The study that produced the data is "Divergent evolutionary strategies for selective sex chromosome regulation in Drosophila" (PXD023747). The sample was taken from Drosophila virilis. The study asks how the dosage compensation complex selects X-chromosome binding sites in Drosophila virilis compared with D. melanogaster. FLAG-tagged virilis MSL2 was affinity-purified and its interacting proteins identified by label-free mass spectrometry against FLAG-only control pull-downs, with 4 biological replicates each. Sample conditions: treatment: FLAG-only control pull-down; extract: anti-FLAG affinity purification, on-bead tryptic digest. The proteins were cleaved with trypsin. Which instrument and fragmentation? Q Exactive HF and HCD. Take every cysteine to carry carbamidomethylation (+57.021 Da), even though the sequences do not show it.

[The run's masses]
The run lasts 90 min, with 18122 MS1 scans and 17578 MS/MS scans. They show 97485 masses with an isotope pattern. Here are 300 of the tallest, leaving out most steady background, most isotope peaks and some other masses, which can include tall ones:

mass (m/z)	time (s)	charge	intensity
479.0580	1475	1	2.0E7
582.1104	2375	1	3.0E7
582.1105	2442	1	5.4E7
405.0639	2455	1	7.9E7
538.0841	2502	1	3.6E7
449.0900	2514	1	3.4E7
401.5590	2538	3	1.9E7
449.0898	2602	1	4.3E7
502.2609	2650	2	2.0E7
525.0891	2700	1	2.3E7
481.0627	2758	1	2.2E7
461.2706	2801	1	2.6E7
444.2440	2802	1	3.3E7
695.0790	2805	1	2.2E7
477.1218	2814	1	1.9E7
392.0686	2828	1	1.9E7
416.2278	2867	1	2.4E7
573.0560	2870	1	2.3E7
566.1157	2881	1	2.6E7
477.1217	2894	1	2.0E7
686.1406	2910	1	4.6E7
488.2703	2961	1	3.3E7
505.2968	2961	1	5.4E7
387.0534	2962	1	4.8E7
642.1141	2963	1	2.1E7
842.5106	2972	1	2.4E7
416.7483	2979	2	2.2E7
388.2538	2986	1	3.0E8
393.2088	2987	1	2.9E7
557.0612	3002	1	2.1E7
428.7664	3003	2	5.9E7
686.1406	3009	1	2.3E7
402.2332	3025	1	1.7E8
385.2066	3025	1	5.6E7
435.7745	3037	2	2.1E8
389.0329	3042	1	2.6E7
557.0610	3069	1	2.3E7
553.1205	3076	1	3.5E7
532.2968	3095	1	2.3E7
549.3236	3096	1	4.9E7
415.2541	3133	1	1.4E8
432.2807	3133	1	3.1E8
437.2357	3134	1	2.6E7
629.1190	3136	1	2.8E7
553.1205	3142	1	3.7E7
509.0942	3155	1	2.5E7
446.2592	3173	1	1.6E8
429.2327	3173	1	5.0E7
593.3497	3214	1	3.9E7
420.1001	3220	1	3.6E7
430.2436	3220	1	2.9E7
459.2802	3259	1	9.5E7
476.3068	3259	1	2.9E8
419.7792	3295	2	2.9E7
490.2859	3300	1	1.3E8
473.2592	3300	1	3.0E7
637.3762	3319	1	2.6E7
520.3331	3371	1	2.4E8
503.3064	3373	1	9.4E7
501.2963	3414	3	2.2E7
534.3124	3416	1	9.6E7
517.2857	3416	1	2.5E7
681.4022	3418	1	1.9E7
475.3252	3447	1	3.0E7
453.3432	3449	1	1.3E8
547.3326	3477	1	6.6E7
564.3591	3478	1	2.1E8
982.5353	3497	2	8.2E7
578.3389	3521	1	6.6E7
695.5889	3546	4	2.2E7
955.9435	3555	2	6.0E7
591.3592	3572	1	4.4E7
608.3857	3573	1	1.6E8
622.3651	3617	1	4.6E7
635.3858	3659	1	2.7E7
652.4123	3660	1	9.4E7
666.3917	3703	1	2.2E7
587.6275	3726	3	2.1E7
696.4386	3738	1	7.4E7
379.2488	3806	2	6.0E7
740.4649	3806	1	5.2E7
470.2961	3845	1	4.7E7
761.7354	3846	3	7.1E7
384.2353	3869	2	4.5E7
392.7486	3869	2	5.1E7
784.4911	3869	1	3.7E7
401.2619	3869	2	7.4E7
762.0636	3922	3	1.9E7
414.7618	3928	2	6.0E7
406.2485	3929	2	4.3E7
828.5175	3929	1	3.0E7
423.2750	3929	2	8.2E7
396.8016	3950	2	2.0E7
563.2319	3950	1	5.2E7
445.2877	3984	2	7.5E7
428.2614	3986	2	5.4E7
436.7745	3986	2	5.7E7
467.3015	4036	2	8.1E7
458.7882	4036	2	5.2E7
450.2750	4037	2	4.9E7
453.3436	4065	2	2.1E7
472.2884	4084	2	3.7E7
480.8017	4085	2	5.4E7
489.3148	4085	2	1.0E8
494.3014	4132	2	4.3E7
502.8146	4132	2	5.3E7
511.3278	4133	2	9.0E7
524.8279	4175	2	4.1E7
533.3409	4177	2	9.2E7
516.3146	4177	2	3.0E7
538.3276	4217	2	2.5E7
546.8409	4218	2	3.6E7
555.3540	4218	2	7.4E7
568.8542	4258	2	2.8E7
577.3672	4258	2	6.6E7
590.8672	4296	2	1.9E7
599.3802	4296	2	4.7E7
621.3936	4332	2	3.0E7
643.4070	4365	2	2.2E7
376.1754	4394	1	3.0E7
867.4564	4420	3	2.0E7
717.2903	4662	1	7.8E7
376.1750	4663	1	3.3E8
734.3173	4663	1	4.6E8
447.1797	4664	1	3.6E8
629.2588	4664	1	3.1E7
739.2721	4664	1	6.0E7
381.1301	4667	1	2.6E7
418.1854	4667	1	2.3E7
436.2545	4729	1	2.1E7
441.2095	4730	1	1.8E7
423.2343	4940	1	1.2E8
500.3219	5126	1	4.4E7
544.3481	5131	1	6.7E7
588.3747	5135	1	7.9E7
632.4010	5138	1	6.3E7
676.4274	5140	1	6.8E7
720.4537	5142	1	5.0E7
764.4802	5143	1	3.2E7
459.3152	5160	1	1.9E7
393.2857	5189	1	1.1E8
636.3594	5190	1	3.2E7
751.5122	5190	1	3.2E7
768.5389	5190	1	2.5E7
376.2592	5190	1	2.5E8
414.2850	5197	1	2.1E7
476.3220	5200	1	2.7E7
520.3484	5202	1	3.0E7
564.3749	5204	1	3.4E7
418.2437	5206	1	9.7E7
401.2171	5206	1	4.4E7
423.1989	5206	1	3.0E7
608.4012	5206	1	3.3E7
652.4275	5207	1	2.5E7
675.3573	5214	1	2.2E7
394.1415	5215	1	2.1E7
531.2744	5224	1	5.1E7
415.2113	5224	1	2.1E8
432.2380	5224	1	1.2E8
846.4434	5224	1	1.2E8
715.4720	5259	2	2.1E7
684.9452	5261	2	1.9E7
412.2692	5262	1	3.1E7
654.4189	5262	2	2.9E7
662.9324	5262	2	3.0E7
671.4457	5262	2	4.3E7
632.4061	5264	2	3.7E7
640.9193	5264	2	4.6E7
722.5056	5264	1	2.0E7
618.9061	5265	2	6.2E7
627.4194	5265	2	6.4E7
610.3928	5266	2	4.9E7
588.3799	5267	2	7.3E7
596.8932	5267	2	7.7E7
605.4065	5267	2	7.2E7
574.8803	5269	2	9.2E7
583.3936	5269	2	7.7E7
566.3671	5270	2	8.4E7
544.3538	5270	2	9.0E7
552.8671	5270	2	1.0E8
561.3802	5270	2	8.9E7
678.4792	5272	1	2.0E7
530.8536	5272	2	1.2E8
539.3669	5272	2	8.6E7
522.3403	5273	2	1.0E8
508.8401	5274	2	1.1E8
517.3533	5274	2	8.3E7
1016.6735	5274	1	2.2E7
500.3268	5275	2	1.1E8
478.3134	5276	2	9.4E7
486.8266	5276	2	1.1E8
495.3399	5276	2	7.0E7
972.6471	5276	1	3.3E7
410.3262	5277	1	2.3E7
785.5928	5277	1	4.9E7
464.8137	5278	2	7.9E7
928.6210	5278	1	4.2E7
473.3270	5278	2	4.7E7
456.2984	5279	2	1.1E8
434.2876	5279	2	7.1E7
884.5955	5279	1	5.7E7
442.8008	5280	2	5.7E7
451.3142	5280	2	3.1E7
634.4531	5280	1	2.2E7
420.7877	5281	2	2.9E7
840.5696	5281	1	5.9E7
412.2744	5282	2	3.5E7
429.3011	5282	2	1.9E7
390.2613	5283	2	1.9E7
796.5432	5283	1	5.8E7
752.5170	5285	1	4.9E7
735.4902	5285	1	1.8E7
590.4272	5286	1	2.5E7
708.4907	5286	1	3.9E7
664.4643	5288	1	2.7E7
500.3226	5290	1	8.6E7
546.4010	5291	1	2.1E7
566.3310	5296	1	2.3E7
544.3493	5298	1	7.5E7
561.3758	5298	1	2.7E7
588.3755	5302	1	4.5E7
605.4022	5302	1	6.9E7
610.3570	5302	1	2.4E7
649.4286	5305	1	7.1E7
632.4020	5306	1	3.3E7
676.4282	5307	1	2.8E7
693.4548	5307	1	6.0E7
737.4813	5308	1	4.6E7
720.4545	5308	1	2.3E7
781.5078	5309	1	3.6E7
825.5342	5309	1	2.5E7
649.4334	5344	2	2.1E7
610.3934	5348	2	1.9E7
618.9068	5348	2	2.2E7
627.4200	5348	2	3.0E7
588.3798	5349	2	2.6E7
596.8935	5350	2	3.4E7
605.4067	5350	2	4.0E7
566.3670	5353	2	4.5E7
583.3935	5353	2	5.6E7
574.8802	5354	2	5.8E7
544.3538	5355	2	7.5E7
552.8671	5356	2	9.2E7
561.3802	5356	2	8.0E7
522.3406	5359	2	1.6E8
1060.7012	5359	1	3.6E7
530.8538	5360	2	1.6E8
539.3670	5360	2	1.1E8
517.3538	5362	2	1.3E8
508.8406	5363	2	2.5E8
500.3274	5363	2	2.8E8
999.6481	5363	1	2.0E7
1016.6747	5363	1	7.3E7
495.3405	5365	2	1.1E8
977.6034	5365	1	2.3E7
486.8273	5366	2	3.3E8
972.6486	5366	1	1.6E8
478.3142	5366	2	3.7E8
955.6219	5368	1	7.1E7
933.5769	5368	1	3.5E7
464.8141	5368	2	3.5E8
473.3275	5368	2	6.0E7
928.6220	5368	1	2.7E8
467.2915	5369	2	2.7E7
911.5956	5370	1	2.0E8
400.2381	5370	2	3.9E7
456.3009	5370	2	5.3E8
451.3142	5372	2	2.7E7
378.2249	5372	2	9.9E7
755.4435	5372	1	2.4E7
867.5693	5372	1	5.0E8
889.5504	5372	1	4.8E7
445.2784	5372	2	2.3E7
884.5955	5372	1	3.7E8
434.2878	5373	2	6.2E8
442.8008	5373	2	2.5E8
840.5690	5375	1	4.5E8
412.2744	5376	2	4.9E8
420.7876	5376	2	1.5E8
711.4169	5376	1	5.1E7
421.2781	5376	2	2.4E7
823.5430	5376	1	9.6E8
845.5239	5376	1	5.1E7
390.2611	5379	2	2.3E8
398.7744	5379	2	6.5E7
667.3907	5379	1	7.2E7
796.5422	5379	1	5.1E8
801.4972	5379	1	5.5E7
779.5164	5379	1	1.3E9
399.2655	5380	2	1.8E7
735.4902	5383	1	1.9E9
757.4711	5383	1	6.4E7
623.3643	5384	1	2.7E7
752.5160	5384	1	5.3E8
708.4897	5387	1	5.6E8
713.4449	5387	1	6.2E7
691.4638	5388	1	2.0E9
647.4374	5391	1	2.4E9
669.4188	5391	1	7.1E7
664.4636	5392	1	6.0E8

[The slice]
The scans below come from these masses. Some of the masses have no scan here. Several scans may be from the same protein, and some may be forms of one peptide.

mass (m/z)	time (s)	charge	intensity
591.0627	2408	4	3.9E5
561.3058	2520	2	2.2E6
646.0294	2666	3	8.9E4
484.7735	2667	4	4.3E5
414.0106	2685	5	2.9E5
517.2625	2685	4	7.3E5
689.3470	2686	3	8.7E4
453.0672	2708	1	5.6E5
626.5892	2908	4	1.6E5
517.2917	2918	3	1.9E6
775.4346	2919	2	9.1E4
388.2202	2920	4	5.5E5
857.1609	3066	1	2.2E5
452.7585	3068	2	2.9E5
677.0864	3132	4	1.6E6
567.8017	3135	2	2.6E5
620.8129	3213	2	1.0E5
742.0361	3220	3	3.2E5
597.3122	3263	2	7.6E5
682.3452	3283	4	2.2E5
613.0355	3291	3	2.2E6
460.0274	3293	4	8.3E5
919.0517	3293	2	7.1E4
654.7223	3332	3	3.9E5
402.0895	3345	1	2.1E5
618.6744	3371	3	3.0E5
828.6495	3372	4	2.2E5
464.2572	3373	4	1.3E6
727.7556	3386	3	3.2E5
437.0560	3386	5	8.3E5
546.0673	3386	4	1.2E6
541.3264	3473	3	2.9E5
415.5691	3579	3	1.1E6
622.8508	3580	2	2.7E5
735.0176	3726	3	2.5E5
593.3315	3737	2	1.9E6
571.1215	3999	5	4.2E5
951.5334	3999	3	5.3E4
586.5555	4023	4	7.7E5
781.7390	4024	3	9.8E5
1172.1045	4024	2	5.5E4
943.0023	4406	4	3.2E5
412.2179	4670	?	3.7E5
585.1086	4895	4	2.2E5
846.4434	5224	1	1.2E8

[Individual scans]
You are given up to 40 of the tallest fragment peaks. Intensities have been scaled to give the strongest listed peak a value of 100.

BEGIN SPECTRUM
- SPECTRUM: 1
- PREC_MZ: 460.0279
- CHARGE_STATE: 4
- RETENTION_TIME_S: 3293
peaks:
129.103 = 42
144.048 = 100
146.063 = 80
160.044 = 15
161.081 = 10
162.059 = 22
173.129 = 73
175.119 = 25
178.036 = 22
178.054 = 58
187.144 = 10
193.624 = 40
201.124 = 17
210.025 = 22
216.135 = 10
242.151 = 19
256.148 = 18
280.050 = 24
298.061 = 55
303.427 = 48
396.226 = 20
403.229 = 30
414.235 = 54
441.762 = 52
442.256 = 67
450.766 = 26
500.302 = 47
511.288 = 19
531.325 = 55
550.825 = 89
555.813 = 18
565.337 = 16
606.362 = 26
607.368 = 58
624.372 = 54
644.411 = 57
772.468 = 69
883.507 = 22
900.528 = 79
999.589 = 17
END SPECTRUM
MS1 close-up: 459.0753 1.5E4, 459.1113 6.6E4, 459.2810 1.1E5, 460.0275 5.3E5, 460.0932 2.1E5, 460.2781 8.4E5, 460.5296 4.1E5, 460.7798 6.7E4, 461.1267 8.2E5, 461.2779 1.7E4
What each peak is: 175.119 -> y1; 403.229 -> y3; 531.325 -> y4; 644.411 -> y5; 772.468 -> y6; 900.528 -> y7; 450.766 -> y7++; 999.589 -> y8; 500.302 -> y8++; 550.825 -> y9++; 607.368 -> y10++; 216.135 -> b2; 414.235 -> b4; 511.288 -> b5; 256.148 -> b5++; 624.372 -> b6; 883.507 -> y7-NH3; 441.762 -> y7-H2O++; 442.256 -> y7-NH3++; 396.226 -> b4-H2O; 606.362 -> b6-H2O; 173.129 -> int. TV-CO; 201.124 -> int. TV; 242.151 -> int. QI
Potential peptides:
  SKTPPLLTVQQIKVER - 0.99

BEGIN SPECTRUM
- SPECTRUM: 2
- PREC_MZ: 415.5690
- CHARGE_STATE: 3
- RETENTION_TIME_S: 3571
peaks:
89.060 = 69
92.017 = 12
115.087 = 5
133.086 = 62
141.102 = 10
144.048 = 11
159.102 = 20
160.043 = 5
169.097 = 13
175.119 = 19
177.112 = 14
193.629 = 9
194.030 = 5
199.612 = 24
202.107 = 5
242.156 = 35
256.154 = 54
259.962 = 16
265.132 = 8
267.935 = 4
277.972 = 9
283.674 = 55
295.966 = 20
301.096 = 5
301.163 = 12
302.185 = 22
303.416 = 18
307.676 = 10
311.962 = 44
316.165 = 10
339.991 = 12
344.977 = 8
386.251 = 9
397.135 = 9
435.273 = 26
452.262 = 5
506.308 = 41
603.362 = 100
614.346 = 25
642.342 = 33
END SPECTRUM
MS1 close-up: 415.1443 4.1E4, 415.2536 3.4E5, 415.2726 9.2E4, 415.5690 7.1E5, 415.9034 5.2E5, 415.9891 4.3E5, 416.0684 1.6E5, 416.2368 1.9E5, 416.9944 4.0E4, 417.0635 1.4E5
What each peak is: 175.119 -> y1; 435.273 -> y3; 506.308 -> y4; 603.362 -> y5; 302.185 -> y5++; 301.163 -> b3; 256.154 -> b5++; 642.342 -> b6; 614.346 -> a6; 316.165 -> int. PAF
Potential peptides:
  SGRLPMPAFLR - 0.99

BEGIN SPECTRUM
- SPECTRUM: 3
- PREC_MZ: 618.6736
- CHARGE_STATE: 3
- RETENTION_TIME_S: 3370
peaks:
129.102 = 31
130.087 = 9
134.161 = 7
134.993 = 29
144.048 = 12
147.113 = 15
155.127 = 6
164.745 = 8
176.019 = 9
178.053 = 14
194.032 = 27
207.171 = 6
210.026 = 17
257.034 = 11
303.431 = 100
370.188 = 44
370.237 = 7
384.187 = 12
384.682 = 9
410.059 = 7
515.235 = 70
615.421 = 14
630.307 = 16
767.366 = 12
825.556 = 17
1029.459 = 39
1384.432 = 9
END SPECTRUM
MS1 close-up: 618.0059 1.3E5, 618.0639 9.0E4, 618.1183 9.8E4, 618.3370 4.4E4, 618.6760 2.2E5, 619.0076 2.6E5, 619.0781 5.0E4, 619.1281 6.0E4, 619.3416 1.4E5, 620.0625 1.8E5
What each peak is: 147.113 -> y1; 615.421 -> y6; 825.556 -> y8; 630.307 -> b4; 767.366 -> b5; 384.187 -> b5++; 1029.459 -> b7; 515.235 -> b7++; 129.102 -> y1-H2O; 130.087 -> y1-NH3
Potential peptides:
  FRYYHFDPIKGAIVK - 0.90

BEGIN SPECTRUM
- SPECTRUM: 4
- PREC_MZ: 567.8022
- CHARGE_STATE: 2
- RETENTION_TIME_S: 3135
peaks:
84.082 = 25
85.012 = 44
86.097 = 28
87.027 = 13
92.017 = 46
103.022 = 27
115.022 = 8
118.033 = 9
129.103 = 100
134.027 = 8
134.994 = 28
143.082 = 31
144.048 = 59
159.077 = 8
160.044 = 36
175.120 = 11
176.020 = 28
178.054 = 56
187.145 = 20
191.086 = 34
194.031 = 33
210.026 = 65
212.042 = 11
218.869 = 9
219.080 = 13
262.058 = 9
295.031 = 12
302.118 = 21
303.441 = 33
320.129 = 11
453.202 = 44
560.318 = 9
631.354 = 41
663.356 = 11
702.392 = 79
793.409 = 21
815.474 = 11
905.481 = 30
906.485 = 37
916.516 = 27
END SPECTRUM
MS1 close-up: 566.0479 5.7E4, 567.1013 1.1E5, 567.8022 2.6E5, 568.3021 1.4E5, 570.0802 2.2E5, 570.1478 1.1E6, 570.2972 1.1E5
What each peak is: 175.120 -> y1; 560.318 -> y5; 631.354 -> y6; 702.392 -> y7; 815.474 -> y8; 916.516 -> y9; 219.080 -> b2; 320.129 -> b3; 302.118 -> b3-H2O; 191.086 -> a2; 86.097 -> Imm-L/I
Potential peptides:
  SMTIAAANSLR - 0.99

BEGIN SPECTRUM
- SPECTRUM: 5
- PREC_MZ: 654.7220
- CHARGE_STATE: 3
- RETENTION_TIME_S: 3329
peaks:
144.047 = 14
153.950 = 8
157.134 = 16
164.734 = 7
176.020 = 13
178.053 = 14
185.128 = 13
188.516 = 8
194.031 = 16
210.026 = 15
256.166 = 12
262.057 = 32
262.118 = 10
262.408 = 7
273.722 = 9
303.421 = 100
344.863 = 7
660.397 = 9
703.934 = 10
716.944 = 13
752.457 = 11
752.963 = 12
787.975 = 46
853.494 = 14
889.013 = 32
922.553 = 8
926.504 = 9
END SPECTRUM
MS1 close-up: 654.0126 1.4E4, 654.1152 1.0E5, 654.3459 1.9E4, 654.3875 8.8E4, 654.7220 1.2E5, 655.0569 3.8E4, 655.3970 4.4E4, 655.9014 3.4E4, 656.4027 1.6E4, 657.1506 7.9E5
What each peak is: 660.397 -> y12++; 716.944 -> y13++; 752.457 -> y14++; 787.975 -> y15++; 853.494 -> y16++; 889.013 -> y17++; 185.128 -> b2; 256.166 -> b3; 157.134 -> a2; 752.963 -> y14++ M+1
Potential peptides:
  LAAMAAINKRPLATPPGLR selected as M+1 - 0.90

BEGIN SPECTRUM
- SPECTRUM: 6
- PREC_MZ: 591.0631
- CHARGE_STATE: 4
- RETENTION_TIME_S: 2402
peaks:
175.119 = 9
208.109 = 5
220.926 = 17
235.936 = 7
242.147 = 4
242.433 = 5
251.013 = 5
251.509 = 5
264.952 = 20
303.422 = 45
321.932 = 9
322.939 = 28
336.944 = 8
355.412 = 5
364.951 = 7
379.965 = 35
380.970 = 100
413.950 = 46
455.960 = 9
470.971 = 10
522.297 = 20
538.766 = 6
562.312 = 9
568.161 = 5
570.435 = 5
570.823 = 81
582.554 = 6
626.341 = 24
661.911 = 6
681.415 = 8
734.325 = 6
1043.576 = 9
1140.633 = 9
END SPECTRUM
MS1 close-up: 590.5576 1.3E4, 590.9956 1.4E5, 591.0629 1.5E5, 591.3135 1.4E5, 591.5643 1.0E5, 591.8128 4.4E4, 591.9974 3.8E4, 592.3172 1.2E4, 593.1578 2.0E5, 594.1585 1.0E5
What each peak is: 175.119 -> y1; 681.415 -> y5; 1043.576 -> y8; 522.297 -> y8++; 1140.633 -> y9; 570.823 -> y9++; 562.312 -> y9-NH3++; 626.341 -> y10-NH3++; 734.325 -> b6-NH3
Potential peptides:
  QQQHTQTQLQPPQHHQLKR - 0.60

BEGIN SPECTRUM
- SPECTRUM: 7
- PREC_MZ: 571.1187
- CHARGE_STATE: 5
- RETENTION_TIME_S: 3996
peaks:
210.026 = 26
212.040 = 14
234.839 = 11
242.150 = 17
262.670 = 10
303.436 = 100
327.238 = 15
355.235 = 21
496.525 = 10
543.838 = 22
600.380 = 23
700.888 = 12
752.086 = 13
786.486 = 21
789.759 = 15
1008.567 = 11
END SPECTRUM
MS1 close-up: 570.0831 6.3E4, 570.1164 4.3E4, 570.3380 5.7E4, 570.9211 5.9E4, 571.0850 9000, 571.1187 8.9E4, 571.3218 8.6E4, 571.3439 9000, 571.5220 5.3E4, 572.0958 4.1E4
What each peak is: 786.486 -> y6; 543.838 -> y9++; 600.380 -> y10++; 242.150 -> b3; 355.235 -> b4; 327.238 -> a4
Potential peptides:
  IGALLEDN(+0.98)DLHFEALLATKEQLLRK - 0.40
  IGALLEDNDLHFEALLATKEQLLRK selected as M+1 - 0.20

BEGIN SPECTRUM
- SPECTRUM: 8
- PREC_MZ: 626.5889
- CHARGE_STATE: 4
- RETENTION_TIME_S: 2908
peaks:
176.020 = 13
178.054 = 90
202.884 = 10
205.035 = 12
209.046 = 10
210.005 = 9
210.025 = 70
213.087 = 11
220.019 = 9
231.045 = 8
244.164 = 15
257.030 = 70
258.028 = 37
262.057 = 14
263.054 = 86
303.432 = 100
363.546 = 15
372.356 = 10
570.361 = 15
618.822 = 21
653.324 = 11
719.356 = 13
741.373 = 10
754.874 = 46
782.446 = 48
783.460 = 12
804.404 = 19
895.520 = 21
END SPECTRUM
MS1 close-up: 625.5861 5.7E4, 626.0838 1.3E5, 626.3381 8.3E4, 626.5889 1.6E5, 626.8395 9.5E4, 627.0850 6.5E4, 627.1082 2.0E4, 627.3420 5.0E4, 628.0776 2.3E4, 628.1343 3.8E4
What each peak is: 244.164 -> y2; 618.822 -> y11++; 719.356 -> y13++; 754.874 -> y14++; 804.404 -> y15++; 570.361 -> b5; 782.446 -> b7; 895.520 -> b8; 653.324 -> y12-H2O++
Potential peptides:
  KLTVQPDIVANSPSTSHREPTPK selected as M+1 - 0.90

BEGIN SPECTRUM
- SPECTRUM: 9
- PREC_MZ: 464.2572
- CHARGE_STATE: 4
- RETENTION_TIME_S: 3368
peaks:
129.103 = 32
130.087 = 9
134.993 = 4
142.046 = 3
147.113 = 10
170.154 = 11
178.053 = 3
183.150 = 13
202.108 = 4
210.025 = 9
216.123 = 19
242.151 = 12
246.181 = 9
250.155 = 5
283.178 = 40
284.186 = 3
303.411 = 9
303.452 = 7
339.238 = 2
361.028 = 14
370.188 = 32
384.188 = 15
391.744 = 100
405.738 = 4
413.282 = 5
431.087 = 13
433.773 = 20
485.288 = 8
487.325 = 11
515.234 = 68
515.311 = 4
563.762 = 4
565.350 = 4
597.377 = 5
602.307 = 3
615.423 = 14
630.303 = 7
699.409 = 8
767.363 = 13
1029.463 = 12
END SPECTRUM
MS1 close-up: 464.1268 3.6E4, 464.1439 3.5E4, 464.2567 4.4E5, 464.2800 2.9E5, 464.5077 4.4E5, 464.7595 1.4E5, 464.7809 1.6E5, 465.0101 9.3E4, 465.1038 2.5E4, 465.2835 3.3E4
Same neutral mass as scan 3, at another charge and at about the same time. Recurring here: that scan's b4, b5, b5++, b7, b7++, y1 and y6.
What each peak is: 147.113 -> y1; 246.181 -> y2; 487.325 -> y5; 615.423 -> y6; 413.282 -> y8++; 630.303 -> b4; 767.363 -> b5; 384.188 -> b5++; 1029.463 -> b7; 515.234 -> b7++; 563.762 -> b8++; 129.103 -> y1-H2O; 130.087 -> y1-NH3; 602.307 -> a4; 242.151 -> int. GAI; 339.238 -> int. PIK
Potential peptides:
  FRYYHFDPIKGAIVK - 0.99

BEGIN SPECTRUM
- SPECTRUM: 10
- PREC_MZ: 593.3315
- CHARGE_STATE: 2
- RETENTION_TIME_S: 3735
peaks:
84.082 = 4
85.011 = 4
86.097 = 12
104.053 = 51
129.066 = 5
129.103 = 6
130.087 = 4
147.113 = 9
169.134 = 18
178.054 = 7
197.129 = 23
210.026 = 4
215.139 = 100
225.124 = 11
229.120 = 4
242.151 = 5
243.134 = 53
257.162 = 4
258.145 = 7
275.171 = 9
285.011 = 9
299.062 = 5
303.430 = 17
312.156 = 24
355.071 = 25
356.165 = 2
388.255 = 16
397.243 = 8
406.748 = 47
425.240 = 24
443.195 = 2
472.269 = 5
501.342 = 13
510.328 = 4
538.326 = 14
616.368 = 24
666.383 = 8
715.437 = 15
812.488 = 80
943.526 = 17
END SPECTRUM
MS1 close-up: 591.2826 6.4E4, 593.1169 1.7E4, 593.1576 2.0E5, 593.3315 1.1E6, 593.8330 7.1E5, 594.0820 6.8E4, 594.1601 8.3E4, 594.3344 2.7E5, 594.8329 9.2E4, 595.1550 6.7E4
What each peak is: 147.113 -> y1; 275.171 -> y2; 388.255 -> y3; 501.342 -> y4; 616.368 -> y5; 715.437 -> y6; 812.488 -> y7; 406.748 -> y7++; 943.526 -> y8; 472.269 -> y8++; 243.134 -> b2; 129.103 -> y1-H2O; 130.087 -> y1-NH3; 257.162 -> y2-H2O; 258.145 -> y2-NH3; 225.124 -> b2-H2O; 356.165 -> b3-H2O; 215.139 -> a2; 169.134 -> int. PV-CO; 197.129 -> int. PV; 229.120 -> int. DI; 242.151 -> int. LQ; 312.156 -> int. PVD; 425.240 -> int. PVDI; 443.195 -> int. MPVD; 538.326 -> int. PVDIL; 666.383 -> int. PVDILQ; 84.082 -> Imm-K-NH3; 86.097 -> Imm-L/I; 104.053 -> Imm-M
Potential peptides:
  EIMPVDILQK - 0.99

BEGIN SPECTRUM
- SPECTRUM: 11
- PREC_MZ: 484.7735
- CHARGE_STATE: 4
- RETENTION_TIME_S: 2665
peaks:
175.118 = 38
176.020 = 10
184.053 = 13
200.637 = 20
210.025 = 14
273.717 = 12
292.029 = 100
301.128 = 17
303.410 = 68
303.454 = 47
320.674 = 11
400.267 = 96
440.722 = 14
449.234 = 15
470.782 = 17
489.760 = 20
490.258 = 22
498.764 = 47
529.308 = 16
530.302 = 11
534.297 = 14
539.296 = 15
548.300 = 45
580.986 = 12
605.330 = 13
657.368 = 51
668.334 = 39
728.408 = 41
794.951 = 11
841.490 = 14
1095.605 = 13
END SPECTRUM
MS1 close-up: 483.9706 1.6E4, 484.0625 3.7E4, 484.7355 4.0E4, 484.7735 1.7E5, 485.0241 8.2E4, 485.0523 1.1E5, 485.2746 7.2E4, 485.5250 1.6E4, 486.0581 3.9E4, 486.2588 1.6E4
What each peak is: 175.118 -> y1; 400.267 -> y3; 200.637 -> y3++; 529.308 -> y4; 657.368 -> y5; 728.408 -> y6; 841.490 -> y7; 470.782 -> y8++; 449.234 -> b8++; 498.764 -> b9++; 1095.605 -> b10; 548.300 -> b10++; 320.674 -> y5-NH3++; 440.722 -> b8-NH3++; 489.760 -> b9-H2O++; 490.258 -> b9-NH3++; 539.296 -> b10-H2O++
Potential peptides:
  (+42.01)-GTKRPNNSVVLAQEPKR - 0.99

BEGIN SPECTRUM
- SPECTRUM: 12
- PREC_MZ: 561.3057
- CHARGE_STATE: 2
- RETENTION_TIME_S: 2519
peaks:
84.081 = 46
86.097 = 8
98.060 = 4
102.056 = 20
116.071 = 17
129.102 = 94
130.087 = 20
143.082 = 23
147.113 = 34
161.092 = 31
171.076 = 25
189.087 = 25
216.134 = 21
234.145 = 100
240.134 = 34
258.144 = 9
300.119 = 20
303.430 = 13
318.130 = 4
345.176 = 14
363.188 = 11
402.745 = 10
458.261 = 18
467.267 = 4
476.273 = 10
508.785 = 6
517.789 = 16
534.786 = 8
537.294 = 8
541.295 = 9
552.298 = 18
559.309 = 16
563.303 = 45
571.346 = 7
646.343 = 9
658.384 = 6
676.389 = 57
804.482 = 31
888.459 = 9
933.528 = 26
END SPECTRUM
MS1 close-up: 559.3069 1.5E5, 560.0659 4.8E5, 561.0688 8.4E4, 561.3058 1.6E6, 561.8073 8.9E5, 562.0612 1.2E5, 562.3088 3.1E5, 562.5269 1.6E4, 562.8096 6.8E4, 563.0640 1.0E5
What each peak is: 147.113 -> y1; 234.145 -> y2; 363.188 -> y3; 476.273 -> y4; 563.303 -> y5; 676.389 -> y6; 804.482 -> y7; 402.745 -> y7++; 933.528 -> y8; 467.267 -> y8++; 517.789 -> y9++; 189.087 -> b2; 318.130 -> b3; 559.309 -> b5; 646.343 -> b6; 129.102 -> y1-H2O; 130.087 -> y1-NH3; 216.134 -> y2-H2O; 345.176 -> y3-H2O; 458.261 -> y4-H2O; 658.384 -> y6-H2O; 508.785 -> y9-H2O++; 171.076 -> b2-H2O; 300.119 -> b3-H2O; 541.295 -> b5-H2O; 161.092 -> a2; 552.298 -> prec-H2O++; 240.134 -> int. EK-H2O; 258.144 -> int. EK; 84.081 -> Imm-K-NH3; 86.097 -> Imm-L/I; 102.056 -> Imm-E
Potential peptides:
  STEKLSLESK - 0.99

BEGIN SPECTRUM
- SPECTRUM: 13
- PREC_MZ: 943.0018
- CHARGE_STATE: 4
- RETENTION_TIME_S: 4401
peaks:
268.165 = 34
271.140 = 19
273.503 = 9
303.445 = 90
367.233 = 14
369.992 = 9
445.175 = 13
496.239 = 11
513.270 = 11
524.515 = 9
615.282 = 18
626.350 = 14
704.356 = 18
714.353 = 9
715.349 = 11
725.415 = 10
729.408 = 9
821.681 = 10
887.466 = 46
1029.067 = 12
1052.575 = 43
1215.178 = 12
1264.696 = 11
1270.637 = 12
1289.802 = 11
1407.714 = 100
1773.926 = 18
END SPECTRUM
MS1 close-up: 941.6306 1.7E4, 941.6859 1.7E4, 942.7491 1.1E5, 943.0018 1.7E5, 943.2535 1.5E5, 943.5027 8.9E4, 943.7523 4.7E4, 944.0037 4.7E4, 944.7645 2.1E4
What each peak is: 1052.575 -> y9; 1407.714 -> y12; 704.356 -> y12++; 1773.926 -> y16; 887.466 -> y16++; 1264.696 -> y23++; 271.140 -> b3; 513.270 -> b5; 626.350 -> b6; 725.415 -> b7; 496.239 -> b5-NH3; 268.165 -> int. VPA; 367.233 -> int. VPAV; 445.175 -> int. PSME; 615.282 -> int. PSMEAV
Potential peptides:
  GNVLEIVPSMEAVVELTNVPAVVPEEPPEDKNKPK selected as M+1 - 0.60

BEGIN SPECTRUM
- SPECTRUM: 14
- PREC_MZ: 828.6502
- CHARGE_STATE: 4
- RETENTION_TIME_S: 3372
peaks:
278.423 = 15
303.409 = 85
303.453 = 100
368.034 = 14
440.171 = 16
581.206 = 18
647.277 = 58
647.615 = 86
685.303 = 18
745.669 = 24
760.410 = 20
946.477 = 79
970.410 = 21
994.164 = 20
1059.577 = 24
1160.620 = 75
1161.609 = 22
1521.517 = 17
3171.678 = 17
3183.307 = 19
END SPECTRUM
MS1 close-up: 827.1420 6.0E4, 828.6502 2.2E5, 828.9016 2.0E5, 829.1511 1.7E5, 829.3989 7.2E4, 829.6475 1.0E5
What each peak is: 760.410 -> y6; 946.477 -> y8; 1059.577 -> y9; 1160.620 -> y10; 970.410 -> b17++; 647.277 -> b17+++; 647.615 -> b17+++ M+1
Potential peptides:
  NMSVHCSPAFRDVEHGDIVTIGECRPLSK - 0.60

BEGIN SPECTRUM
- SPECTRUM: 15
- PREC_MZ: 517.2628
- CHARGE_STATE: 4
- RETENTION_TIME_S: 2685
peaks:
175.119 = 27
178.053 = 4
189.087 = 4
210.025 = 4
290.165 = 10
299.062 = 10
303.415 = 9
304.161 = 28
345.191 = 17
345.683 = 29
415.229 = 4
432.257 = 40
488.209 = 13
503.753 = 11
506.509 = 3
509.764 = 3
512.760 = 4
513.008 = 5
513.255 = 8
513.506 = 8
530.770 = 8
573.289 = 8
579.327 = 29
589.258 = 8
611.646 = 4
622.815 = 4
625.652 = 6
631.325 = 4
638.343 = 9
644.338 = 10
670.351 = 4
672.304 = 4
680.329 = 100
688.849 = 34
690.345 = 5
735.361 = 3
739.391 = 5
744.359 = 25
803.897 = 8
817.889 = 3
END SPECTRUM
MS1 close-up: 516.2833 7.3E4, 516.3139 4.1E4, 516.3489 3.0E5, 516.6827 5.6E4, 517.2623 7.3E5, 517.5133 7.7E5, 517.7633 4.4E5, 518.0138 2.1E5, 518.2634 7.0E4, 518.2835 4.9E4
What each peak is: 175.119 -> y1; 304.161 -> y2; 432.257 -> y3; 579.327 -> y4; 290.165 -> y4++; 503.753 -> y8++; 638.343 -> y10++; 739.391 -> y12++; 488.209 -> b4; 589.258 -> b5; 530.770 -> b9++; 622.815 -> b11++; 680.329 -> b12++; 744.359 -> b13++; 817.889 -> b14++; 415.229 -> y3-NH3; 345.683 -> y5-NH3++; 573.289 -> y9-NH3++; 189.087 -> a2; 345.191 -> a3; 512.760 -> prec-H2O++++; 513.008 -> prec-NH3++++; 513.255 -> prec-NH3++++ M+1; 513.506 -> prec-NH3++++ M+2
Potential peptides:
  SERDTTTLRPSDQFKER - 0.99

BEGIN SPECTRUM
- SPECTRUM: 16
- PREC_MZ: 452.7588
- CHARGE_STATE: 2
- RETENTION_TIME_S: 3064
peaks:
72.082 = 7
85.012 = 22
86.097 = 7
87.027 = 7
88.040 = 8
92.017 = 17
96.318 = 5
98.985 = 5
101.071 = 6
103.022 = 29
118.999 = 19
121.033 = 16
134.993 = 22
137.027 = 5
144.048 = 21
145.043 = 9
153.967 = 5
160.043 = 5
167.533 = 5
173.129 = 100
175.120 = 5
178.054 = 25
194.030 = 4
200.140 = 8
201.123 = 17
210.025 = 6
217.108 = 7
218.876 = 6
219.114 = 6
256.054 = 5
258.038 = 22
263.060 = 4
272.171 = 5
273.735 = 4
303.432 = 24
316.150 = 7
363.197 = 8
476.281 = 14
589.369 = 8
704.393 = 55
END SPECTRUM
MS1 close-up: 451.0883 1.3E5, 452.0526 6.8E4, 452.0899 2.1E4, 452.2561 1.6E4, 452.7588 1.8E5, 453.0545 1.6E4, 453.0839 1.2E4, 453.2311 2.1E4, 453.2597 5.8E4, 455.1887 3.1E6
What each peak is: 175.120 -> y1; 363.197 -> y3; 476.281 -> y4; 589.369 -> y5; 704.393 -> y6; 201.123 -> b2; 316.150 -> b3; 173.129 -> a2; 72.082 -> Imm-V; 86.097 -> Imm-L/I; 88.040 -> Imm-D
Potential peptides:
  TVDLLTSR - 0.85

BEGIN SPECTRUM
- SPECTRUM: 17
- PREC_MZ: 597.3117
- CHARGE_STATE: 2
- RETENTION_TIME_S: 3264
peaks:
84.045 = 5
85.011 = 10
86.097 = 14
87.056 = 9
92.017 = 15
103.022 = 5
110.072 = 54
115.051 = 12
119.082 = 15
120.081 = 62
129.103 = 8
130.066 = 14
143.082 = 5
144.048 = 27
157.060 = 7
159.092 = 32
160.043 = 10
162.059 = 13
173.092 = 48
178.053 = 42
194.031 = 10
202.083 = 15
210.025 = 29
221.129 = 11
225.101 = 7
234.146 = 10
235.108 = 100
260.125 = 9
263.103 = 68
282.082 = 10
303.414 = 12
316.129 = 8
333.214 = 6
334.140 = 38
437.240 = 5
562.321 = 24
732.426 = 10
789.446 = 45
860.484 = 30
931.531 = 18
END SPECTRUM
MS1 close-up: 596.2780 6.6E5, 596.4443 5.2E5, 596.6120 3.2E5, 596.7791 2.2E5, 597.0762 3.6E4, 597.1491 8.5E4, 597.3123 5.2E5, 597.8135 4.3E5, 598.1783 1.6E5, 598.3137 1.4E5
What each peak is: 234.146 -> y2; 333.214 -> y3; 562.321 -> y6; 732.426 -> y8; 789.446 -> y9; 860.484 -> y10; 931.531 -> y11; 263.103 -> b2; 334.140 -> b3; 129.103 -> y1-H2O; 316.129 -> b3-H2O; 235.108 -> a2; 87.056 -> int. GG-CO; 115.051 -> int. GG; 143.082 -> int. AA; 86.097 -> Imm-L/I; 120.081 -> Imm-F
Potential peptides:
  DFAAGGISAAVSK - 0.99

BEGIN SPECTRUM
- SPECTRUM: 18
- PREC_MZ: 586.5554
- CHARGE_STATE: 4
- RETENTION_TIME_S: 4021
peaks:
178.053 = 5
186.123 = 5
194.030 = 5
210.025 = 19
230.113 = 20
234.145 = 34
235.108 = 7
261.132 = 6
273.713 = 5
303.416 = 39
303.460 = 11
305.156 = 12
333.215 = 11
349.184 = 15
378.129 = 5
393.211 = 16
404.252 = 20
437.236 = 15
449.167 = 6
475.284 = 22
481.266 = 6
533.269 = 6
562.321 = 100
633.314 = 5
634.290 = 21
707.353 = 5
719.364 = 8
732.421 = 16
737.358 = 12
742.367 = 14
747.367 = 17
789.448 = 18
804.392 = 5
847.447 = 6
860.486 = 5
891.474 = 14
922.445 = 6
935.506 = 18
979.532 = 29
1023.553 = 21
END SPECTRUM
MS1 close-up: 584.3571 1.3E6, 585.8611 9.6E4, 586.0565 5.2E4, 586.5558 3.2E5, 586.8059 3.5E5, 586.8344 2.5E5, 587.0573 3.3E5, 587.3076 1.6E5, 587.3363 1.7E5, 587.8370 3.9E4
Compared with scan 17, this peptide measures about 1149.58 Da heavier. Shared peaks include scan 17's y2, y3, y6, y8, y9 and y10.
What each peak is: 234.145 -> y2; 333.215 -> y3; 404.252 -> y4; 475.284 -> y5; 562.321 -> y6; 732.421 -> y8; 789.448 -> y9; 860.486 -> y10; 186.123 -> b2; 634.290 -> b6; 747.367 -> b7; 804.392 -> b8; 633.314 -> b12++; 742.367 -> b14++; 230.113 -> int. SAA; 378.129 -> int. DFD; 449.167 -> int. DFDA
Potential peptides:
  GKDFDAIGFAKDFAAGGISAAVSK - 0.99

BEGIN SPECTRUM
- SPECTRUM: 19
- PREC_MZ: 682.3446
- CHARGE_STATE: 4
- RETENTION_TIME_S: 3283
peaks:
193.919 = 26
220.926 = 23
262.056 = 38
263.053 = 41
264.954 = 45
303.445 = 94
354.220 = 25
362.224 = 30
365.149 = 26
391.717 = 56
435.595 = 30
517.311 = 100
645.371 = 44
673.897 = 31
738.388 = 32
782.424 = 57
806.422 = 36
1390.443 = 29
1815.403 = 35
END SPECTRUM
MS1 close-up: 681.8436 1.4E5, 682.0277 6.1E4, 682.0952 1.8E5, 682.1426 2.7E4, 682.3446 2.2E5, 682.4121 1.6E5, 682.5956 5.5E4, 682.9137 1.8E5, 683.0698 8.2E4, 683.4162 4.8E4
What each peak is: 517.311 -> y5; 645.371 -> y6; 782.424 -> y7; 391.717 -> y7++; 738.388 -> y19+++; 806.422 -> y21+++; 365.149 -> b4
Potential peptides:
  SGYGFINRNDTKEDVFVHQSAIAR selected as M+2 - 0.85

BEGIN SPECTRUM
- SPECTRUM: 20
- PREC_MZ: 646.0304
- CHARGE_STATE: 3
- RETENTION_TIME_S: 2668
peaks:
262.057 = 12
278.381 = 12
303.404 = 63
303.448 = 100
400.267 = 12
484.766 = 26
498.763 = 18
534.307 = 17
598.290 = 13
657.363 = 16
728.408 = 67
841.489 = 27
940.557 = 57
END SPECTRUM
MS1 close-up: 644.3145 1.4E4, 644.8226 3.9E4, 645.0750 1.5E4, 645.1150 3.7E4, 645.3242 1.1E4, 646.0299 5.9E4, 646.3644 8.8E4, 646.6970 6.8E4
The same neutral mass as scan 11, at another charge and at about the same time. Shared peaks include that scan's b9++, y3, y5, y6 and y7.
What each peak is: 400.267 -> y3; 657.363 -> y5; 728.408 -> y6; 841.489 -> y7; 940.557 -> y8; 498.763 -> b9++
Potential peptides:
  (+42.01)-GTKRPNNSVVLAQEPKR - 0.90

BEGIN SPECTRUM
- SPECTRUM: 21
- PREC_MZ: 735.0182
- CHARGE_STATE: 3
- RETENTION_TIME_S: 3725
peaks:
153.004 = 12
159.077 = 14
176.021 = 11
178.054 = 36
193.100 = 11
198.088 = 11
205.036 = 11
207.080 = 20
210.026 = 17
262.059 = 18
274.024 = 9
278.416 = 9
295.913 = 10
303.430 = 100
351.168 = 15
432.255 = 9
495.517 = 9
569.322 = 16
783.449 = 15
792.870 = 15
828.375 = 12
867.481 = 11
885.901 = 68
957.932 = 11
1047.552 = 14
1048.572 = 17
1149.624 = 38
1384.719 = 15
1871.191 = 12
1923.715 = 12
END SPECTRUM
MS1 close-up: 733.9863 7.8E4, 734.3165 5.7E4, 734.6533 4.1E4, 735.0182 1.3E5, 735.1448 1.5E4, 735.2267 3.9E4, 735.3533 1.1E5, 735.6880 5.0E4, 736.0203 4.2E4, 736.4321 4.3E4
What each peak is: 207.080 -> y2; 867.481 -> b7; 792.870 -> b13++; 828.375 -> b14++; 885.901 -> b15++
Potential peptides:
  LKREPQDIMDDQDADILGM - 0.90

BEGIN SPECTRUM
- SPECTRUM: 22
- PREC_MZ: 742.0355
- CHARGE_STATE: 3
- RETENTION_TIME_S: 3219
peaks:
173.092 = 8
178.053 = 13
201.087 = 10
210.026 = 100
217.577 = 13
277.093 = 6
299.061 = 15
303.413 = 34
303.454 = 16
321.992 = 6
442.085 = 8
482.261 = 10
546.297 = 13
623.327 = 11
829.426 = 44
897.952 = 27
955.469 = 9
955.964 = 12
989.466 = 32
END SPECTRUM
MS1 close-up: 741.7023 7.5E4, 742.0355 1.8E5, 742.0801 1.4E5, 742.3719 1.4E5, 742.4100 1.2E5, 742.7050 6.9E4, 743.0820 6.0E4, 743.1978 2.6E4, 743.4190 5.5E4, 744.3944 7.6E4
What each peak is: 546.297 -> y5; 829.426 -> y7; 989.466 -> y8; 623.327 -> y10++; 897.952 -> y15++; 955.469 -> y16++; 201.087 -> b2; 173.092 -> a2; 955.964 -> y16++ M+1
Potential peptides:
  EAIDGTYIDKKCPWTGNVR selected as M+1 - 0.90

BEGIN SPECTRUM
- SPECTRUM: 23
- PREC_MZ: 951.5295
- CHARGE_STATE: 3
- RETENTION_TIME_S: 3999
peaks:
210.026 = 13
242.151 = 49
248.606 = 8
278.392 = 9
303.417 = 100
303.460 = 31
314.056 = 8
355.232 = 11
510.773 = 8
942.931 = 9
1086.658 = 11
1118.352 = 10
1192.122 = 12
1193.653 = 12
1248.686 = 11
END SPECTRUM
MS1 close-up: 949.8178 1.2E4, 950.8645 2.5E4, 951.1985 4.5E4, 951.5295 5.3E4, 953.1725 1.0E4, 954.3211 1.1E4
What each peak is: 1086.658 -> y9; 1192.122 -> y20++; 1248.686 -> y21++; 242.151 -> b3; 355.232 -> b4
Potential peptides:
  IGALLEDNDLHFEALLATKEQLLRK selected as M+2 - 0.60

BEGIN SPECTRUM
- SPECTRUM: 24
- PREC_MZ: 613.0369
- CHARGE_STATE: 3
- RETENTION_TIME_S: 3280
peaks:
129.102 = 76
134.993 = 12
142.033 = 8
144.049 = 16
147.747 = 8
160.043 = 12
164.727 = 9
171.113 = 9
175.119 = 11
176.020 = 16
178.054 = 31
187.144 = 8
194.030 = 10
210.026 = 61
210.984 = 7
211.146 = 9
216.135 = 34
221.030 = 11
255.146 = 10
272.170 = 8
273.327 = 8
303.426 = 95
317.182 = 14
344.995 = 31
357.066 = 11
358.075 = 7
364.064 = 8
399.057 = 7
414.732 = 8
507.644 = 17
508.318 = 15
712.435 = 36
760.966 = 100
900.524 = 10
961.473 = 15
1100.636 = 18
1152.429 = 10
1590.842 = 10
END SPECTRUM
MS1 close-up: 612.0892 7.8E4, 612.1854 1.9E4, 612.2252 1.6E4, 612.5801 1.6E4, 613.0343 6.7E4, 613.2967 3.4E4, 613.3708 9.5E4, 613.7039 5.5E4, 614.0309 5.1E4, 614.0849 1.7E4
The same neutral mass as scan 1, in a different charge state and at about the same time. Shared peaks include scan 1's b2, y1 and y7.
What each peak is: 175.119 -> y1; 900.524 -> y7; 1100.636 -> y9; 712.435 -> y12++; 760.966 -> y13++; 507.644 -> y13+++; 216.135 -> b2; 317.182 -> b3
Potential peptides:
  SKTPPLLTVQQIKVER - 0.90

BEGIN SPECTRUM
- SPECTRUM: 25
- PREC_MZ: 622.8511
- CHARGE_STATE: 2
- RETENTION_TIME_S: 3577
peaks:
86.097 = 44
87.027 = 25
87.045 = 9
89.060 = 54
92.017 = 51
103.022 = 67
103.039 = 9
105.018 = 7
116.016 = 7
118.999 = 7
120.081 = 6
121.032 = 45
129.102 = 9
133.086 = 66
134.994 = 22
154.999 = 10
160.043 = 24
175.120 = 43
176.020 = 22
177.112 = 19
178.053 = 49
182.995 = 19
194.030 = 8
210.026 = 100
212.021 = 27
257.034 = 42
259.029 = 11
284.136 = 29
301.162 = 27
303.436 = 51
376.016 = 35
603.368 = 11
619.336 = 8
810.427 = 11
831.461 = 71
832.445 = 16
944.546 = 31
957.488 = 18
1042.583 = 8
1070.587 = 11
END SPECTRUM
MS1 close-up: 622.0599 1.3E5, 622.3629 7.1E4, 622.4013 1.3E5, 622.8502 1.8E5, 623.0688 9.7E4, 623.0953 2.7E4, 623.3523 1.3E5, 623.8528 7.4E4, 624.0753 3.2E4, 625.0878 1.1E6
The same neutral mass as scan 2, in a different charge state and at about the same time. Recurring here: that scan's b3, y1 and y5.
What each peak is: 175.120 -> y1; 603.368 -> y5; 831.461 -> y7; 944.546 -> y8; 301.162 -> b3; 810.427 -> b8; 957.488 -> b9; 1070.587 -> b10; 284.136 -> b3-NH3; 86.097 -> Imm-L/I; 120.081 -> Imm-F
Potential peptides:
  SGRLPMPAFLR - 0.99

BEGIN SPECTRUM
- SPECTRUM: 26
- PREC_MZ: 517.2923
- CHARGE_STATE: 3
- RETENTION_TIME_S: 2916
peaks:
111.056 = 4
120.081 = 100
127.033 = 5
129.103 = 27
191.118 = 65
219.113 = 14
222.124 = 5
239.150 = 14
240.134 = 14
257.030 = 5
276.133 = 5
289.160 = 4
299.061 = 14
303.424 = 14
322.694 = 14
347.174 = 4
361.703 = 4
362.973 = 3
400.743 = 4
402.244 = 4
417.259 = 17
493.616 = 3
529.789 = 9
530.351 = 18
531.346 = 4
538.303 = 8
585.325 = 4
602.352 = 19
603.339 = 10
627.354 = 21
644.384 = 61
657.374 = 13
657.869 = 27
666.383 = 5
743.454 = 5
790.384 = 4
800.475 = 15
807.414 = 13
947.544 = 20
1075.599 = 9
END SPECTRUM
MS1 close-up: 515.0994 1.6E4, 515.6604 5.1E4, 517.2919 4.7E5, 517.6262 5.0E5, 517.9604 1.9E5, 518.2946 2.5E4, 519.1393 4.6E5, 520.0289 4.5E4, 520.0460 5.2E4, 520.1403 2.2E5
What each peak is: 417.259 -> y3; 530.351 -> y4; 644.384 -> y5; 322.694 -> y5++; 743.454 -> y6; 800.475 -> y7; 400.743 -> y7++; 947.544 -> y8; 1075.599 -> y9; 538.303 -> y9++; 602.352 -> y10++; 666.383 -> y11++; 493.616 -> y12+++; 219.113 -> b2; 347.174 -> b3; 807.414 -> b7; 129.103 -> y1-H2O; 627.354 -> y5-NH3; 529.789 -> y9-NH3++; 657.869 -> y11-NH3++; 585.325 -> b5-H2O; 790.384 -> b7-NH3; 191.118 -> a2; 276.133 -> int. FQ; 120.081 -> Imm-F
Potential peptides:
  AFQKQFGVNLNRK - 0.99

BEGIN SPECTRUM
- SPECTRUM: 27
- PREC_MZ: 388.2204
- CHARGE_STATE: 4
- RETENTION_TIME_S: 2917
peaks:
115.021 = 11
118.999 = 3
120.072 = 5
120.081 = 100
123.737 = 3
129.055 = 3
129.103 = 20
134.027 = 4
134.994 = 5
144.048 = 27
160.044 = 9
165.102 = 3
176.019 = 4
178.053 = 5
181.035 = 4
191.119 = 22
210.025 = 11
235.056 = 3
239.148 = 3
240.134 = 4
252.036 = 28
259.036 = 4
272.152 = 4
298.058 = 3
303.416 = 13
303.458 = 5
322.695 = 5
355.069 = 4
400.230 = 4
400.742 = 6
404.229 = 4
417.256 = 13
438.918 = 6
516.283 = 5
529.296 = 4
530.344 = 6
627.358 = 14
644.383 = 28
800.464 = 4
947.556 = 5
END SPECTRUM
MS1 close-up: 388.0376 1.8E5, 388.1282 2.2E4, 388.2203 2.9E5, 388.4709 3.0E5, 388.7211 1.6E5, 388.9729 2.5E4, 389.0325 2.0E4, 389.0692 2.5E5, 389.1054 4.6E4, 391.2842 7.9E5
The same neutral mass as scan 26, in a different charge state and at about the same time. The peaks in common include that scan's y3, y4, y5, y5++, y7, y7++ and y8.
What each peak is: 417.256 -> y3; 530.344 -> y4; 644.383 -> y5; 322.695 -> y5++; 800.464 -> y7; 400.742 -> y7++; 947.556 -> y8; 129.103 -> y1-H2O; 400.230 -> y3-NH3; 627.358 -> y5-NH3; 191.119 -> a2; 404.229 -> int. FQK; 120.081 -> Imm-F
Potential peptides:
  AFQKQFGVNLNRK - 0.90

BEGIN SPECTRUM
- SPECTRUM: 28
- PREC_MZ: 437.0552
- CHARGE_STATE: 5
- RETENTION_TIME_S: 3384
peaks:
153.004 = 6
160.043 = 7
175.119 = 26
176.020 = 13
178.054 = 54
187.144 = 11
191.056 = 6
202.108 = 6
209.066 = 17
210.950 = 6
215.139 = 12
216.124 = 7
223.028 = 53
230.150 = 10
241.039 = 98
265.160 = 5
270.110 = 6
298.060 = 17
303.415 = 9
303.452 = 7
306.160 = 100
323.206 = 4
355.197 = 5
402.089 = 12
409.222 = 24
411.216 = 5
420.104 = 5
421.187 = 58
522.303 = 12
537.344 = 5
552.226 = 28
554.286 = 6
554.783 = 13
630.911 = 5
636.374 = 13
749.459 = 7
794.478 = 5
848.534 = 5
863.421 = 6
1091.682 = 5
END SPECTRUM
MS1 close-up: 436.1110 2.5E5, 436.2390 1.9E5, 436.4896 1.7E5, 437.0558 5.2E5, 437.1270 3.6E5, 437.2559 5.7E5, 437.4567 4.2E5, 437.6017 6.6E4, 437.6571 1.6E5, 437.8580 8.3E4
What each peak is: 175.119 -> y1; 306.160 -> y2; 421.187 -> y3; 552.226 -> y4; 215.139 -> b2; 537.344 -> b5; 794.478 -> b7; 1091.682 -> b10; 187.144 -> a2; 323.206 -> int. KPP; 355.197 -> int. PKE; 636.374 -> int. PPKEIA
Potential peptides:
  LTKPPKEIAIVKPTIMDMR - 0.99

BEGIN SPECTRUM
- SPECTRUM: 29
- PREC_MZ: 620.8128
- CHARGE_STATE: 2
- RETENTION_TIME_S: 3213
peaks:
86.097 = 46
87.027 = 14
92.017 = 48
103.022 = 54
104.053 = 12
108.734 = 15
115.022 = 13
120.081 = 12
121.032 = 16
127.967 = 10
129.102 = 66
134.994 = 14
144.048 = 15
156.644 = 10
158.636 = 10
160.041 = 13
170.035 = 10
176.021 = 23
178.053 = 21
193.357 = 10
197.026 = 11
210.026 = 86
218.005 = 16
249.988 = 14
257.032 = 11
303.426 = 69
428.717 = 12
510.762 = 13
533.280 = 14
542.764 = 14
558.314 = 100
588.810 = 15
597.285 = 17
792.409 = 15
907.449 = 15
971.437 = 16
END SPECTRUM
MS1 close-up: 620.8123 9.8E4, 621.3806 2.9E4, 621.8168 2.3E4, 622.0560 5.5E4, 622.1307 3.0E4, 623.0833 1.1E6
What each peak is: -
Potential peptides: none found

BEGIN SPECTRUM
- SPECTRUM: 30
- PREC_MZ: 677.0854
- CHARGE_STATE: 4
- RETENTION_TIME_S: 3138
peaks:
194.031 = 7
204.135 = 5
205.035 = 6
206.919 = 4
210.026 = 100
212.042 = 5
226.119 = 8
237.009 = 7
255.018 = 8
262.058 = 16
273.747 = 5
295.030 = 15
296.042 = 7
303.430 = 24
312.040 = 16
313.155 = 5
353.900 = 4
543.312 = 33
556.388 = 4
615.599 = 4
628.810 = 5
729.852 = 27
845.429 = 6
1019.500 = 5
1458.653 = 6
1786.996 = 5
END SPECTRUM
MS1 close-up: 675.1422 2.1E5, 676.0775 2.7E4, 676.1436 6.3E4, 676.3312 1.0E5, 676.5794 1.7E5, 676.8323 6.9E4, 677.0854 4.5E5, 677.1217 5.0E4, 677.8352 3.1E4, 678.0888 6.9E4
What each peak is: 204.135 -> y2; 543.312 -> y5; 845.429 -> y8; 1019.500 -> y10; 628.810 -> b11++; 729.852 -> b13++
Potential peptides:
  KPAIFDKDEPDMAPQSSSSQPLEGK selected as M+3 - 0.90

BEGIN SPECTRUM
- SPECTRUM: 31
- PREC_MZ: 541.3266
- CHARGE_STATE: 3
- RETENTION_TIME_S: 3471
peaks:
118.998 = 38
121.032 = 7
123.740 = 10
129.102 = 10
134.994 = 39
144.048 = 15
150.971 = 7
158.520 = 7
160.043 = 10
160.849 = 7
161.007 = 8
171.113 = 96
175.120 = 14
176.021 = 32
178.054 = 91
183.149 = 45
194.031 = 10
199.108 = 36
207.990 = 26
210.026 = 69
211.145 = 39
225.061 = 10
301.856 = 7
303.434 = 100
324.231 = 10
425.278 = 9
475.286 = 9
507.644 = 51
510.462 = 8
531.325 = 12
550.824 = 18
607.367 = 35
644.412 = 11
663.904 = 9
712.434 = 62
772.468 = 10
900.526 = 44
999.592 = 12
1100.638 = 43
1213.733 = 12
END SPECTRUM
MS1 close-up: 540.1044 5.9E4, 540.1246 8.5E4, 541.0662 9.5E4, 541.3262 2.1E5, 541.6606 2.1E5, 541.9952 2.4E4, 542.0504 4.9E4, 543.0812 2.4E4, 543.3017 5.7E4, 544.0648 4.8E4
Compared with scan 1, the neutral mass is about 215.12 Da lighter. Recurring here: scan 1's y1, y4, y5, y6, y7, y8, y9++ and y10++. Shifted by that mass: that scan's b4 to 199.108 (b2 here).
What each peak is: 175.120 -> y1; 531.325 -> y4; 644.412 -> y5; 772.468 -> y6; 900.526 -> y7; 999.592 -> y8; 1100.638 -> y9; 550.824 -> y9++; 1213.733 -> y10; 607.367 -> y10++; 663.904 -> y11++; 712.434 -> y12++; 507.644 -> y13+++; 199.108 -> b2; 171.113 -> a2; 324.231 -> int. PLL; 425.278 -> int. PLLT
Potential peptides:
  TPPLLTVQQIKVER - 0.99

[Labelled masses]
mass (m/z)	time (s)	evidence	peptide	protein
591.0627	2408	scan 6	QQQHTQTQLQPPQHHQLKR (uncertain)	Serine/arginine repetitive matrix protein 2 (B4LBE3), if the peptide is right
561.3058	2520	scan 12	STEKLSLESK	Serine/arginine repetitive matrix protein 2 (B4LBE3)
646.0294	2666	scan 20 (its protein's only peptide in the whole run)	(+42.01)-GTKRPNNSVVLAQEPKR	U5 small nuclear ribonucleoprotein 40 kDa protein (B4LU69) (rests on one peptide)
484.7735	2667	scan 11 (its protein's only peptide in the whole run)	(+42.01)-GTKRPNNSVVLAQEPKR	U5 small nuclear ribonucleoprotein 40 kDa protein (B4LU69) (rests on one peptide)
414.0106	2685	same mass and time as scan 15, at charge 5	SERDTTTLRPSDQFKER	Serine/arginine repetitive matrix protein 2 (B4LBE3)
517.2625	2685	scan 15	SERDTTTLRPSDQFKER	Serine/arginine repetitive matrix protein 2 (B4LBE3)
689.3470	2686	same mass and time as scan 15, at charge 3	SERDTTTLRPSDQFKER	Serine/arginine repetitive matrix protein 2 (B4LBE3)
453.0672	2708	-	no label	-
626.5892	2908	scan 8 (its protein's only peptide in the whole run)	KLTVQPDIVANSPSTSHREPTPK selected as M+1	histone acetyltransferase (B4LPD8) (rests on one peptide)
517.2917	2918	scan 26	AFQKQFGVNLNRK	Small ribosomal subunit protein uS17 (A0A0Q9WB93)
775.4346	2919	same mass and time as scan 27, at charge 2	AFQKQFGVNLNRK	Small ribosomal subunit protein uS17 (A0A0Q9WB93)
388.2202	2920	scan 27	AFQKQFGVNLNRK	Small ribosomal subunit protein uS17 (A0A0Q9WB93)
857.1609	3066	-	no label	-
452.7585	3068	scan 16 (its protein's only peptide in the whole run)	TVDLLTSR	MI domain-containing protein (B4LTB4) (rests on one peptide)
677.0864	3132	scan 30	KPAIFDKDEPDMAPQSSSSQPLEGK selected as M+3	Serine/arginine repetitive matrix protein 2 (B4LBE3)
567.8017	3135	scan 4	SMTIAAANSLR	MADF domain-containing protein (B4LIE3)
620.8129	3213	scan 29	no label	-
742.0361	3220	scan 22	EAIDGTYIDKKCPWTGNVR selected as M+1	Small ribosomal subunit protein uS17 (A0A0Q9WB93)
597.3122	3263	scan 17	DFAAGGISAAVSK	ADP/ATP translocase (B4M9X6)
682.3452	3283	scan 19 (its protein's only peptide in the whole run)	SGYGFINRNDTKEDVFVHQSAIAR selected as M+2	CSD domain-containing protein (B4LC21) (rests on one peptide)
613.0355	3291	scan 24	SKTPPLLTVQQIKVER	Serine/arginine repetitive matrix protein 2 (B4LBE3)
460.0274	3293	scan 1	SKTPPLLTVQQIKVER	Serine/arginine repetitive matrix protein 2 (B4LBE3)
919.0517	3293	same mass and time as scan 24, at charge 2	SKTPPLLTVQQIKVER	Serine/arginine repetitive matrix protein 2 (B4LBE3)
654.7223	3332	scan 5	LAAMAAINKRPLATPPGLR selected as M+1	MADF domain-containing protein (B4LIE3)
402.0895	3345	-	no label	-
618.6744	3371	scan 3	FRYYHFDPIKGAIVK	Serine/arginine repetitive matrix protein 2 (B4LBE3)
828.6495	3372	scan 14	NMSVHCSPAFRDVEHGDIVTIGECRPLSK (uncertain)	Small ribosomal subunit protein uS17 (A0A0Q9WB93), if the peptide is right
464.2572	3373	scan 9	FRYYHFDPIKGAIVK	Serine/arginine repetitive matrix protein 2 (B4LBE3)
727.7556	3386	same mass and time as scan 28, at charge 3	LTKPPKEIAIVKPTIMDMR	Serine/arginine repetitive matrix protein 2 (B4LBE3)
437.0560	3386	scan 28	LTKPPKEIAIVKPTIMDMR	Serine/arginine repetitive matrix protein 2 (B4LBE3)
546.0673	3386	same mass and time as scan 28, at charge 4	LTKPPKEIAIVKPTIMDMR	Serine/arginine repetitive matrix protein 2 (B4LBE3)
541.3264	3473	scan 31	TPPLLTVQQIKVER	Serine/arginine repetitive matrix protein 2 (B4LBE3)
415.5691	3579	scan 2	SGRLPMPAFLR	Serine/arginine repetitive matrix protein 2 (B4LBE3)
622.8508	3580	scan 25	SGRLPMPAFLR	Serine/arginine repetitive matrix protein 2 (B4LBE3)
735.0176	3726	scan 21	LKREPQDIMDDQDADILGM	MADF domain-containing protein (B4LIE3)
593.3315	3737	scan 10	EIMPVDILQK	Serine/arginine repetitive matrix protein 2 (B4LBE3)
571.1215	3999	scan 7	IGALLEDN(+0.98)DLHFEALLATKEQLLRK (only a guess)	Serine/arginine repetitive matrix protein 2 (B4LBE3), if the peptide is right
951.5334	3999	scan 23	IGALLEDNDLHFEALLATKEQLLRK selected as M+2 (uncertain)	Serine/arginine repetitive matrix protein 2 (B4LBE3), if the peptide is right
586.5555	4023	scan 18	GKDFDAIGFAKDFAAGGISAAVSK	ADP/ATP translocase (B4M9X6)
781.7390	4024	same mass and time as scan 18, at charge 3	GKDFDAIGFAKDFAAGGISAAVSK	ADP/ATP translocase (B4M9X6)
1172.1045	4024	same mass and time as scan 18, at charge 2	GKDFDAIGFAKDFAAGGISAAVSK	ADP/ATP translocase (B4M9X6)
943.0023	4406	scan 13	GNVLEIVPSMEAVVELTNVPAVVPEEPPEDKNKPK selected as M+1 (uncertain)	Serine/arginine repetitive matrix protein 2 (B4LBE3), if the peptide is right
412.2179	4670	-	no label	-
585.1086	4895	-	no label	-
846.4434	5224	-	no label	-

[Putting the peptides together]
- Scans 1, 2, 3, 9, 10, 12, 15, 24, 25, 28, 30 and 31: 9 peptides of Serine/arginine repetitive matrix protein 2 (Dvir\GJ13409, B4LBE3). These scans cover residues 518-527, 786-802, 811-826, 1193-1236, 1640-1654, 1682-1692 and 1834-1843 of its 1893 residues. Scans 6, 7, 13 and 23 may belong here too.
- Scans 4, 5 and 21: 3 peptides of MADF domain-containing protein (Dvir\GJ13939, B4LIE3). These scans cover residues 332-342, 452-470 and 1059-1077 of its 1077 residues.
- Scans 17 and 18: 2 peptides of ADP/ATP translocase (Dvir\GJ15782, B4M9X6). These scans cover residues 2-25 of its 299 residues.
- Scans 22, 26 and 27: 2 peptides of Small ribosomal subunit protein uS17 (Dvir\GJ21555, A0A0Q9WB93). These scans cover residues 8-20 and 46-64 of its 155 residues. Scan 14 may belong here too.